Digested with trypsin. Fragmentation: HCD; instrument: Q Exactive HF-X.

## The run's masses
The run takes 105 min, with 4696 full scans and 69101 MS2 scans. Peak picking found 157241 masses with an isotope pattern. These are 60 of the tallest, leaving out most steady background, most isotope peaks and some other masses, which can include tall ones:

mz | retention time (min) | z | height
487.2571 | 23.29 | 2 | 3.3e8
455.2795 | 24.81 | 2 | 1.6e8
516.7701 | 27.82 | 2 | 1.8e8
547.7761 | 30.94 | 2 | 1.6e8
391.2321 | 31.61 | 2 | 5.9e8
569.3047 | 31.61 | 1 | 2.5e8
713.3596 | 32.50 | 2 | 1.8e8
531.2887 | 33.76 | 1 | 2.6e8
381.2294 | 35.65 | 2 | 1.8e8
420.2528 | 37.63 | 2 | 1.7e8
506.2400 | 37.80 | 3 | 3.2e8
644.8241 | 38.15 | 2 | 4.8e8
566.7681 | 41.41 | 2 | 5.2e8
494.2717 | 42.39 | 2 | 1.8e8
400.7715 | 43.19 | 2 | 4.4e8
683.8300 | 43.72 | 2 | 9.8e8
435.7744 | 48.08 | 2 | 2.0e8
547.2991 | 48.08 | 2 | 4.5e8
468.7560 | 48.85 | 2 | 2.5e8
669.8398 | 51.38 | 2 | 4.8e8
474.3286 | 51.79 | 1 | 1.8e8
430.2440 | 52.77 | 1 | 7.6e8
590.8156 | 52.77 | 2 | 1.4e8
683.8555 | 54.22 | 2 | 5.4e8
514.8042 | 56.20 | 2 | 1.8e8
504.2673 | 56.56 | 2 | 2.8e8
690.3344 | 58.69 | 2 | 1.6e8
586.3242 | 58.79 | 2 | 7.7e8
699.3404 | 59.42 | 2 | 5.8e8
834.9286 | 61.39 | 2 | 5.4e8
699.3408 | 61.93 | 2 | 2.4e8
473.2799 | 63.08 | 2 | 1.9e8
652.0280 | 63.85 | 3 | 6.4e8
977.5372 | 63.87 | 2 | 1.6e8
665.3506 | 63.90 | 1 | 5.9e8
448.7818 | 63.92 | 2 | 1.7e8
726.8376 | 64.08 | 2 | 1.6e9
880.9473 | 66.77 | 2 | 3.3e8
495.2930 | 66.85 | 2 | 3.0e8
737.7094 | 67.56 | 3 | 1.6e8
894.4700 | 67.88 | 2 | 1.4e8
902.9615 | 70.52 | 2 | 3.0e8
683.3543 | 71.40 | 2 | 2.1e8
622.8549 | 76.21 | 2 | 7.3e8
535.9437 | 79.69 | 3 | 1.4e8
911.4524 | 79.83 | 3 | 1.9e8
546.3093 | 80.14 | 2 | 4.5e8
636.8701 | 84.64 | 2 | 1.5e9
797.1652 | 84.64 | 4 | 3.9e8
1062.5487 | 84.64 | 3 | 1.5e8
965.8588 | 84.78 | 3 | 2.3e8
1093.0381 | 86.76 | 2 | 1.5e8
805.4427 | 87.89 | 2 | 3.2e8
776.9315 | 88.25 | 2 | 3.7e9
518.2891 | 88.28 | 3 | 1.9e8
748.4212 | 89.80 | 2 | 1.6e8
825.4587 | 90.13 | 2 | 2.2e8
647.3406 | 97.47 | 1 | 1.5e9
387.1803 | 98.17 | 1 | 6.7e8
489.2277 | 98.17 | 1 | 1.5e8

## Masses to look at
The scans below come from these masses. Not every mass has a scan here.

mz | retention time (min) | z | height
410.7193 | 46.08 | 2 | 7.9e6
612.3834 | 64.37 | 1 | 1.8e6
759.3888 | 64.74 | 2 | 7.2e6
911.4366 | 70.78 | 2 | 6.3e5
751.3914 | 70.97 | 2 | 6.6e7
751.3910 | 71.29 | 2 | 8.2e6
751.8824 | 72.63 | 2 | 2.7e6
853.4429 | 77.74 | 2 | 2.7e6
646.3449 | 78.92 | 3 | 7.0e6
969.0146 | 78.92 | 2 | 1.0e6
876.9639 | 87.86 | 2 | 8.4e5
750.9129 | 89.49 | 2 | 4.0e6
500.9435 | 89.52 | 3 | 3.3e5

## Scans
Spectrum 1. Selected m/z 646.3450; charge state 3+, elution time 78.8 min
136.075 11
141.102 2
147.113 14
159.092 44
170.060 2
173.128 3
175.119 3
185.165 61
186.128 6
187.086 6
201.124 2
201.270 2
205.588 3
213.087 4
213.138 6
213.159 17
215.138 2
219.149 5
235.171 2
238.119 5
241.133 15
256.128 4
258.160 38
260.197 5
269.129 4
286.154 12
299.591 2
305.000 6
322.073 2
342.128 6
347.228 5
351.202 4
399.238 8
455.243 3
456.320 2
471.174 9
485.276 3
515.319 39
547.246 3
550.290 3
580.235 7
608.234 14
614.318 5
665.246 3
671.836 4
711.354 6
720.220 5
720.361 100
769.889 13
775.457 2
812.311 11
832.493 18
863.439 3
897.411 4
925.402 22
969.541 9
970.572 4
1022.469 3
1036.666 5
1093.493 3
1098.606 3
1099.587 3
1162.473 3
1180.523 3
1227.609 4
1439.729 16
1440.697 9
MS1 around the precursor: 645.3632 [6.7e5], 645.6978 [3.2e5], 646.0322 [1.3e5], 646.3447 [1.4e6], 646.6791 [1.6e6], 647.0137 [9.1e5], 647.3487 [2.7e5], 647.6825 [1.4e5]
Best hit: no reliable match

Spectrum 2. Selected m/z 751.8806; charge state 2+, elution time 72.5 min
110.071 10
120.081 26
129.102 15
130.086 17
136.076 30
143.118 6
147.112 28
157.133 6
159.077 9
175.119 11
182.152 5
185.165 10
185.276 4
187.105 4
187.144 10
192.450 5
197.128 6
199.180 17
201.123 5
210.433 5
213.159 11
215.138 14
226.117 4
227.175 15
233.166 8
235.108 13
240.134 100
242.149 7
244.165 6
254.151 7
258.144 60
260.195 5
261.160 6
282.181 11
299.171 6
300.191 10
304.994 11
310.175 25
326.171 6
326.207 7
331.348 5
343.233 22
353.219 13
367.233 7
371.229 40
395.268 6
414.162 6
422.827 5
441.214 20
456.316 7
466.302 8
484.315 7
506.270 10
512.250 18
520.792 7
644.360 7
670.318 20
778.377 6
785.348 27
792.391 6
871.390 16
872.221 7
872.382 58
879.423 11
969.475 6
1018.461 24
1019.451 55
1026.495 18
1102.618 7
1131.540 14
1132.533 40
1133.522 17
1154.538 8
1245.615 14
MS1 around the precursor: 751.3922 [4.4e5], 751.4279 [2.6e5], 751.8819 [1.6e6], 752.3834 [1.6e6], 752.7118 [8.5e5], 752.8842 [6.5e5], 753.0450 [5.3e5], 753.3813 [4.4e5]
Best hit: ASVLLFSN[+0.9840]SAAMYK, high
Peak identities: 120.081 -> Imm-F | 129.102 -> y1-H2O | 130.086 -> y1-NH3 | 136.076 -> Imm-Y | 147.112 -> y1 | 159.077 -> b2 | 185.165 -> int(VL-CO) | 187.105 -> int(SV) | 199.180 -> int(LL-CO) | 213.159 -> int(VL) | 227.175 -> int(LL) | 233.166 -> int(LF-CO) | 235.108 -> int(FS) | 240.134 -> b3-H2O | 258.144 -> b3 | 261.160 -> int(LF) | 282.181 -> int(SVL-H2O) | 300.191 -> int(SVL) | 310.175 -> y2 | 343.233 -> a4 | 353.219 -> b4-H2O | 371.229 -> b4 | 441.214 -> y3 | 456.316 -> a5 | 466.302 -> b5-H2O | 484.315 -> b5 | 512.250 -> y4 | 670.318 -> y6 | 785.348 -> y7 | 872.382 -> y8 | 1019.451 -> y9 | 1132.533 -> y10 | 1245.615 -> y11

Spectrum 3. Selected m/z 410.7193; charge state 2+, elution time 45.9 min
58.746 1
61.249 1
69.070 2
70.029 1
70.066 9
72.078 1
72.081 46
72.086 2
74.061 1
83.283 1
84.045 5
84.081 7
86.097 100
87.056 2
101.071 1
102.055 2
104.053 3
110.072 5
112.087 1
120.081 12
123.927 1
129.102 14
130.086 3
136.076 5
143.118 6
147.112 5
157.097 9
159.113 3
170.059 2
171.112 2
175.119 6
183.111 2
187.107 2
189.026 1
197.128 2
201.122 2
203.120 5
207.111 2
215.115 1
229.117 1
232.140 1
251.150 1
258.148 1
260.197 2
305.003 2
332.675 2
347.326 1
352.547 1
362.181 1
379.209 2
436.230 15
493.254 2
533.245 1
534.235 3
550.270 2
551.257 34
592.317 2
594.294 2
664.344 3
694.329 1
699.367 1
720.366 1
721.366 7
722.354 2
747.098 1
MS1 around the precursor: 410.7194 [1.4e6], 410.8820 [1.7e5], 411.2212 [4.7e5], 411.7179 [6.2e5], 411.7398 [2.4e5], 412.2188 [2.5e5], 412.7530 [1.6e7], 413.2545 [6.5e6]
Best hit: VGIDNFR, fairly high
Peak identities: 72.081 -> Imm-V | 86.097 -> Imm-L/I | 87.056 -> Imm-N | 112.087 -> Imm-R-NH3 | 120.081 -> Imm-F | 129.102 -> a2 | 143.118 -> int(GI-CO) | 157.097 -> b2 | 171.112 -> int(GI) | 175.119 -> y1 | 201.122 -> int(ID-CO) | 229.117 -> int(ID) | 332.675 -> y5++ | 436.230 -> y3 | 533.245 -> y4-H2O | 534.235 -> y4-NH3 | 551.257 -> y4 | 664.344 -> y5 | 721.366 -> y6

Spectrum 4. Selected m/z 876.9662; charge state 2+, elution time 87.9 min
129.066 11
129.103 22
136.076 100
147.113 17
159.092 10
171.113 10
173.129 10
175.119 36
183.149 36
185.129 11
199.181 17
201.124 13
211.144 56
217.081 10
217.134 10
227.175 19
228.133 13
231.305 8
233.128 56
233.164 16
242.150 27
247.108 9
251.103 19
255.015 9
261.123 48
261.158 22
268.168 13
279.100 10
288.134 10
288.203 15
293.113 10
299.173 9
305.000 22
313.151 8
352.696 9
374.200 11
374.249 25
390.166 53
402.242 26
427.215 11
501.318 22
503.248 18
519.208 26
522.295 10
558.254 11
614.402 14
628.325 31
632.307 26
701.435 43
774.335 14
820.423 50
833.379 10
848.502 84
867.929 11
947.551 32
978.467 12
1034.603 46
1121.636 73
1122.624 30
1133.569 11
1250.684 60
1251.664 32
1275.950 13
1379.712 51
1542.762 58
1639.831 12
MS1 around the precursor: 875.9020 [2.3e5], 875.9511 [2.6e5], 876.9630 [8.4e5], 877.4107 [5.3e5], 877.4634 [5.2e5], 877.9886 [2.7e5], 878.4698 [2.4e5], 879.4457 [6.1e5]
Best hit: IPYEESSVFSLVNIR, high
Peak identities: 136.076 -> Imm-Y | 173.129 -> int(SL-CO) | 175.119 -> y1 | 183.149 -> a2 | 201.124 -> int(SL) | 211.144 -> b2 | 217.081 -> int(ES) | 228.133 -> int(NI) | 233.128 -> int(PY-CO) | 261.123 -> int(PY) | 288.203 -> y2 | 293.113 -> int(YE) | 374.200 -> b3 | 390.166 -> int(PYE) | 402.242 -> y3 | 501.318 -> y4 | 503.248 -> b4 | 519.208 -> int(PYEE) | 614.402 -> y5 | 701.435 -> y6 | 820.423 -> y14++ | 848.502 -> y7 | 947.551 -> y8 | 1034.603 -> y9 | 1121.636 -> y10 | 1250.684 -> y11 | 1379.712 -> y12 | 1542.762 -> y13 | 1639.831 -> y14

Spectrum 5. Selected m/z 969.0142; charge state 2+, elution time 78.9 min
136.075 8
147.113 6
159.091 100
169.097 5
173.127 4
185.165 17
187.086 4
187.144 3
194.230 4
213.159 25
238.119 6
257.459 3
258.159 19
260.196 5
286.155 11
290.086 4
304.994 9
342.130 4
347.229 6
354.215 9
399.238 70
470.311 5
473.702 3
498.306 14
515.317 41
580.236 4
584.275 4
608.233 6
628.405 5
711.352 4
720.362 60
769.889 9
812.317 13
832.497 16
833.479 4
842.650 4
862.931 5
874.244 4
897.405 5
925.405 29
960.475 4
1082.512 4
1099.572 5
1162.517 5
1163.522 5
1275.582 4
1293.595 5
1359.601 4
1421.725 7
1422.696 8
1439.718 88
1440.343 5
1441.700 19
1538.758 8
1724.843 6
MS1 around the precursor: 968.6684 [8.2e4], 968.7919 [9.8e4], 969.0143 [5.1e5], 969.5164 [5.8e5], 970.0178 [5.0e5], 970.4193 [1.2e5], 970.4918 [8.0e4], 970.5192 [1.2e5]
Best hit: unassigned

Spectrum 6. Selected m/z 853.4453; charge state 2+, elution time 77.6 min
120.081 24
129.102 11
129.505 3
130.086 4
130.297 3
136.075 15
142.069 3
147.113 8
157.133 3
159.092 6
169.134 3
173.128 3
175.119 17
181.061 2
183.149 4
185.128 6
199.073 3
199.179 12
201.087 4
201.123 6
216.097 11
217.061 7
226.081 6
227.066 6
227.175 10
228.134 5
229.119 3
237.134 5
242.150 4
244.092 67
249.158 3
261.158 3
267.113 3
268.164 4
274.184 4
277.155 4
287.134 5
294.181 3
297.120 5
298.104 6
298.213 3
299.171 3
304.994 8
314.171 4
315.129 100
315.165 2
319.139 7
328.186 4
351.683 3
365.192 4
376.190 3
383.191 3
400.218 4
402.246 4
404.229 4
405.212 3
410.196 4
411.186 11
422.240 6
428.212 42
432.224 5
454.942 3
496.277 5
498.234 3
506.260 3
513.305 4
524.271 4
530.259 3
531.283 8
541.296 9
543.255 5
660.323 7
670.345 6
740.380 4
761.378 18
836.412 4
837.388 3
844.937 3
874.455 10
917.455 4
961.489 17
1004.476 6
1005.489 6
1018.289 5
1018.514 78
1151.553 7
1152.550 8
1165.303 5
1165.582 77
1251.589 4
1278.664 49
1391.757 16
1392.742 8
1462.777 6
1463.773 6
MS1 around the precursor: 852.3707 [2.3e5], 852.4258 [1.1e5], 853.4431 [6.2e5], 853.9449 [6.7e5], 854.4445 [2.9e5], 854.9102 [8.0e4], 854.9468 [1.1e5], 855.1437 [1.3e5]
Best hit: NEALLFGSLTR[+0.9840]EQAR, high
Peak identities: 120.081 -> Imm-F | 157.133 -> int(AL-CO) | 173.128 -> int(SL-CO) | 175.119 -> y1 | 185.128 -> int(AL) | 199.179 -> int(LL-CO) | 201.087 -> int(EA) | 201.123 -> int(SL) | 216.097 -> a2 | 226.081 -> b2-H2O | 227.066 -> b2-NH3 | 227.175 -> int(LL) | 244.092 -> b2 | 261.158 -> int(LF) | 287.134 -> a3 | 297.120 -> b3-H2O | 298.104 -> b3-NH3 | 314.171 -> int(EAL) | 315.129 -> b3 | 400.218 -> a4 | 405.212 -> int(LFGS) | 410.196 -> b4-H2O | 411.186 -> b4-NH3 | 428.212 -> b4 | 524.271 -> b5-NH3 | 541.296 -> b5 | 670.345 -> b6-H2O | 761.378 -> y6 | 844.937 -> p-NH3++ | 874.455 -> y7 | 961.489 -> y8 | 1018.514 -> y9 | 1165.582 -> y10 | 1278.664 -> y11 | 1391.757 -> y12 | 1462.777 -> y13 | 1463.773 -> y13 iso1

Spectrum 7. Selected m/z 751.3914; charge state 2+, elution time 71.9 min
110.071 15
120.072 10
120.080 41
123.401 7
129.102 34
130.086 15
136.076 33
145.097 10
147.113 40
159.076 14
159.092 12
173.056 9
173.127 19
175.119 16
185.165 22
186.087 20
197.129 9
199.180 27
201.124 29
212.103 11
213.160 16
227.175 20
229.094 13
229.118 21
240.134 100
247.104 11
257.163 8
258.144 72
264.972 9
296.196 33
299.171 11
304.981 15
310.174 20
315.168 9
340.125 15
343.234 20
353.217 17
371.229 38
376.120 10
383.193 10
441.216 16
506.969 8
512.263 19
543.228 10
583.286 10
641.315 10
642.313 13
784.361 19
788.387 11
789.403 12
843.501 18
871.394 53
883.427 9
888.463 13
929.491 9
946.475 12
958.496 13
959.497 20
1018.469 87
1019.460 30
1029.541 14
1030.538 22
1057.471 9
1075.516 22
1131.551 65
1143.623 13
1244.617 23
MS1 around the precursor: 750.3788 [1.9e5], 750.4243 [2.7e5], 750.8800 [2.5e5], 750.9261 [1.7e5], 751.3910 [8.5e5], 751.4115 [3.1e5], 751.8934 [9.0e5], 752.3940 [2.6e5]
Relative to scan 2, this peptide measures about 0.98 Da lighter. Recurring here: scan 2's b2, b3, b4, y1, y2 and y3. Shifted by that mass: scan 2's y7 to 784.361, y8 to 871.394, y9 to 1018.469, y10 to 1131.551, y11 to 1244.617.
Best hit: ASVLLFSNSAAMYK, high
Peak identities: 120.080 -> Imm-F | 129.102 -> y1-H2O | 130.086 -> y1-NH3 | 136.076 -> Imm-Y | 147.113 -> y1 | 159.076 -> b2 | 185.165 -> int(VL-CO) | 199.180 -> int(LL-CO) | 213.160 -> int(VL) | 227.175 -> int(LL) | 240.134 -> b3-H2O | 258.144 -> b3 | 310.174 -> y2 | 343.234 -> a4 | 353.217 -> b4-H2O | 371.229 -> b4 | 441.216 -> y3 | 512.263 -> y4 | 583.286 -> y5 | 784.361 -> y7 | 871.394 -> y8 | 1018.469 -> y9 | 1131.551 -> y10 | 1244.617 -> y11

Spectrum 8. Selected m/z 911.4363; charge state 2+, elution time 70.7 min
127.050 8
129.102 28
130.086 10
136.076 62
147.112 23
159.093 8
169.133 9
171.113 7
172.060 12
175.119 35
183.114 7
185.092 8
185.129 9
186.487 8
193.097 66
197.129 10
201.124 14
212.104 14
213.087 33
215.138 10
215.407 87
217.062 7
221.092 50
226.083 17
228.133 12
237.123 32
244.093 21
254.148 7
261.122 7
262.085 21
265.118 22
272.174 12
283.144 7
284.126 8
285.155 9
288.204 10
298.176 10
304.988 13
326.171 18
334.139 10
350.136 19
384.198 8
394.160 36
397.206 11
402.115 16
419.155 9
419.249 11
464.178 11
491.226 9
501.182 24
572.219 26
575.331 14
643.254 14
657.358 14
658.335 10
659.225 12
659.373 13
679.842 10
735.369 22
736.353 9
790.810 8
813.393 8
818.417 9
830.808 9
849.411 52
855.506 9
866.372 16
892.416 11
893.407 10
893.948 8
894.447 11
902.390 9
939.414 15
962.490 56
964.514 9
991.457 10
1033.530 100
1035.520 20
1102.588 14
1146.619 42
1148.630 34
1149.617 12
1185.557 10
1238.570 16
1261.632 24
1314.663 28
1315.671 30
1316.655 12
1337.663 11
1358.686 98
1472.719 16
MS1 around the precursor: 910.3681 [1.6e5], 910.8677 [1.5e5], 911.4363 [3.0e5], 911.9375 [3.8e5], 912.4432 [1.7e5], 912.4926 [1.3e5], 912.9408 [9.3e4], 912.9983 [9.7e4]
Best hit: GYENPDIALNC[+57.0215]GVMLR, high
Peak identities: 136.076 -> Imm-Y | 175.119 -> y1 | 193.097 -> a2 | 221.092 -> b2 | 288.204 -> y2 | 326.171 -> int(PDI) | 350.136 -> b3 | 397.206 -> int(PDIA) | 419.249 -> y3 | 464.178 -> b4 | 575.331 -> y5 | 659.225 -> b6-NH3 | 679.842 -> y12++ | 735.369 -> y6 | 849.411 -> y7 | 962.490 -> y8 | 1033.530 -> y9 | 1146.619 -> y10 | 1261.632 -> y11 | 1358.686 -> y12 | 1472.719 -> y13

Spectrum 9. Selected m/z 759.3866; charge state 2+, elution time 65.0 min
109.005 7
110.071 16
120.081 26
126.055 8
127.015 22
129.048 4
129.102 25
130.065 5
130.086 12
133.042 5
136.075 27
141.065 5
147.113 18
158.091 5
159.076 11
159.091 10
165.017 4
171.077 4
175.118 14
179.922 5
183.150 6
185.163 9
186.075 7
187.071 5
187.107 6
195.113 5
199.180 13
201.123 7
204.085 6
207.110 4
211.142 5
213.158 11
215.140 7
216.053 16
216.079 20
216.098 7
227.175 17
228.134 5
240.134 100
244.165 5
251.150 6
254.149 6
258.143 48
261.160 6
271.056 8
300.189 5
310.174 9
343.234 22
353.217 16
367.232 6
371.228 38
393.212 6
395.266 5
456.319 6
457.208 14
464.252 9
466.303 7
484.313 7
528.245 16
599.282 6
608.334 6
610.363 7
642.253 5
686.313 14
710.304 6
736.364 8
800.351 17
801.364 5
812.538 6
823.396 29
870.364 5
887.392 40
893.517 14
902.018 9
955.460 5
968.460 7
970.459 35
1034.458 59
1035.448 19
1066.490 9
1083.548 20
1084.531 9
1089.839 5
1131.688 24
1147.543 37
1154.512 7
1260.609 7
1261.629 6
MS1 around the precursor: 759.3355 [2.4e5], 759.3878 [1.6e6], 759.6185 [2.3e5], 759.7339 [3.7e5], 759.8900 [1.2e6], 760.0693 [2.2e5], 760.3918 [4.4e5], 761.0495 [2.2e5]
Against scan 7, the neutral mass is about 15.99 Da heavier. Shared peaks include scan 7's b2, b3, b4, y1 and y2. Shifted by that mass: scan 7's y3 to 457.208, y4 to 528.245, y5 to 599.282, y7 to 800.351, y8 to 887.392.
Best hit: ASVLLFSNSAAM[+15.9949]YK, high
Peak identities: 120.081 -> Imm-F | 129.102 -> y1-H2O | 130.086 -> y1-NH3 | 136.075 -> Imm-Y | 141.065 -> b2-H2O | 147.113 -> y1 | 159.076 -> b2 | 185.163 -> int(VL-CO) | 187.107 -> int(SV) | 199.180 -> int(LL-CO) | 213.158 -> int(VL) | 227.175 -> int(LL) | 240.134 -> b3-H2O | 258.143 -> b3 | 261.160 -> int(LF) | 300.189 -> int(SVL) | 310.174 -> y2 | 343.234 -> a4 | 353.217 -> b4-H2O | 371.228 -> b4 | 393.212 -> y3-CH4SO | 457.208 -> y3 | 466.303 -> b5-H2O | 484.313 -> b5 | 528.245 -> y4 | 599.282 -> y5 | 686.313 -> y6 | 800.351 -> y7 | 870.364 -> y8-NH3 | 887.392 -> y8 | 970.459 -> y9-CH4SO | 1034.458 -> y9 | 1147.543 -> y10 | 1260.609 -> y11

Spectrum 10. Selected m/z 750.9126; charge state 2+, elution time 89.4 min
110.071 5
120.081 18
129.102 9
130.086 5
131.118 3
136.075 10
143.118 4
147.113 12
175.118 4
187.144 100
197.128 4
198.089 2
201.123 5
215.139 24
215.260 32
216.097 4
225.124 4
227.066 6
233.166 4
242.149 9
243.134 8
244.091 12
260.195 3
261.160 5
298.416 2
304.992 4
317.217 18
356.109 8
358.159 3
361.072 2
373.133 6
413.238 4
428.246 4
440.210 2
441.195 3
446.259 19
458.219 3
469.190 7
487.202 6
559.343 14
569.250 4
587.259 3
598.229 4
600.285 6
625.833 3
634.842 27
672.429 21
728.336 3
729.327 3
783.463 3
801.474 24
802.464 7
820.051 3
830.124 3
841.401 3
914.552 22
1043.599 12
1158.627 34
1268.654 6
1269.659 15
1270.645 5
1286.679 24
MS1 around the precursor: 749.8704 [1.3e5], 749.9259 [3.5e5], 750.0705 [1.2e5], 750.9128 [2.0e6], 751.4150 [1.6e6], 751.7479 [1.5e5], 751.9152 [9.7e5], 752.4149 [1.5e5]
Best hit: TLQDELELIEGLK, high
Peak identities: 129.102 -> y1-H2O | 130.086 -> y1-NH3 | 147.113 -> y1 | 187.144 -> a2 | 197.128 -> b2-H2O | 215.139 -> b2 | 216.097 -> int(QD-CO) | 225.124 -> int(EL-H2O) | 242.149 -> int(LQ) | 243.134 -> int(EL) | 244.091 -> int(QD) | 260.195 -> y2 | 317.217 -> y3 | 358.159 -> int(DEL) | 373.133 -> int(QDE) | 413.238 -> int(LIEG) | 428.246 -> y4-H2O | 440.210 -> b4-H2O | 441.195 -> b4-NH3 | 446.259 -> y4 | 458.219 -> b4 | 487.202 -> int(DELE) | 559.343 -> y5 | 569.250 -> b5-H2O | 587.259 -> b5 | 634.842 -> y11-H2O++ | 672.429 -> y6 | 783.463 -> y7-H2O | 801.474 -> y7 | 914.552 -> y8 | 1043.599 -> y9 | 1158.627 -> y10 | 1268.654 -> y11-H2O | 1269.659 -> y11-NH3 | 1286.679 -> y11

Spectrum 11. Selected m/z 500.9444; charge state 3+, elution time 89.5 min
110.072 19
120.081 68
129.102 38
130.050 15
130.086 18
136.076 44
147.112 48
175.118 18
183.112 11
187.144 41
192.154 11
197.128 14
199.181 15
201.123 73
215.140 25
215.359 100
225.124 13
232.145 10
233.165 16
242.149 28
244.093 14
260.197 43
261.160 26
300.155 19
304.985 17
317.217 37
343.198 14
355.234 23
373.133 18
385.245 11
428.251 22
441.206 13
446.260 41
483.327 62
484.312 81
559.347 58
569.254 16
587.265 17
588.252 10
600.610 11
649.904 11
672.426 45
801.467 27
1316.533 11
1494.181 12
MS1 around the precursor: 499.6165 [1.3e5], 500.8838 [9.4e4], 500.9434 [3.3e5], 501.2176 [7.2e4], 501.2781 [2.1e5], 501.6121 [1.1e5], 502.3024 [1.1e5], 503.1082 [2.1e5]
The same neutral mass as scan 10, at another charge and at about the same time. The peaks in common include that scan's b5, y1, y2, y3, y4, y5, y6 and y7.
Best hit: TLQDELELIEGLK, high
Peak identities: 129.102 -> y1-H2O | 130.086 -> y1-NH3 | 147.112 -> y1 | 187.144 -> a2 | 197.128 -> b2-H2O | 215.140 -> b2 | 260.197 -> y2 | 300.155 -> int(IEG) | 317.217 -> y3 | 343.198 -> b3 | 373.133 -> int(QDE) | 428.251 -> y4-H2O | 446.260 -> y4 | 559.347 -> y5 | 569.254 -> b5-H2O | 587.265 -> b5 | 672.426 -> y6 | 801.467 -> y7

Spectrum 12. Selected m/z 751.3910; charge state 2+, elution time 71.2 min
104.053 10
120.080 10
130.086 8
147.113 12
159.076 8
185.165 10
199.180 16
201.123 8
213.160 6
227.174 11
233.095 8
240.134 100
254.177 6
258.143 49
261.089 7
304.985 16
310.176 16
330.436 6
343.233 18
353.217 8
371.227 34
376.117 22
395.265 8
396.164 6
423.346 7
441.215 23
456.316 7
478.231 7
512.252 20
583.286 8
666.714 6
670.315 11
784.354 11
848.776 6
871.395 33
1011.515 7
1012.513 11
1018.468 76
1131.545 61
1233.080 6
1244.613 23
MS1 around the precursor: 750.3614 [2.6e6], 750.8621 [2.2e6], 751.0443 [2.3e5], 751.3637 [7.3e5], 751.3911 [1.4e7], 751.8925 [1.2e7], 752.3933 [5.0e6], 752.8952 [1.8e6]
The same precursor as scan 7. The peaks in common include that scan's y3, y4, y5, y7, y8, y9, y10 and y11.
Best hit: ASVLLFSNSAAMYK, high
Peak identities: 104.053 -> Imm-M | 120.080 -> Imm-F | 130.086 -> y1-NH3 | 147.113 -> y1 | 159.076 -> b2 | 185.165 -> int(VL-CO) | 199.180 -> int(LL-CO) | 213.160 -> int(VL) | 227.174 -> int(LL) | 240.134 -> b3-H2O | 258.143 -> b3 | 310.176 -> y2 | 343.233 -> a4 | 353.217 -> b4-H2O | 371.227 -> b4 | 441.215 -> y3 | 512.252 -> y4 | 583.286 -> y5 | 670.315 -> y6 | 784.354 -> y7 | 871.395 -> y8 | 1018.468 -> y9 | 1131.545 -> y10 | 1244.613 -> y11

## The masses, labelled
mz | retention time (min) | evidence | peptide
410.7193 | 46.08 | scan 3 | VGIDNFR
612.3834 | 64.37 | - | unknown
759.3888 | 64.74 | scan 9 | ASVLLFSNSAAM[+15.9949]YK
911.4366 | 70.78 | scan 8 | GYENPDIALNC[+57.0215]GVMLR
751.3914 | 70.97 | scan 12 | ASVLLFSNSAAMYK
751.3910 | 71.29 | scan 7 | ASVLLFSNSAAMYK
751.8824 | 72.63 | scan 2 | ASVLLFSN[+0.9840]SAAMYK
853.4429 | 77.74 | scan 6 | NEALLFGSLTR[+0.9840]EQAR
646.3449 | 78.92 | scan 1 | unknown
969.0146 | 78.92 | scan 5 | unknown
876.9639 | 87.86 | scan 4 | IPYEESSVFSLVNIR
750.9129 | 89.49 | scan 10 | TLQDELELIEGLK
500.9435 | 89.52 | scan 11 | TLQDELELIEGLK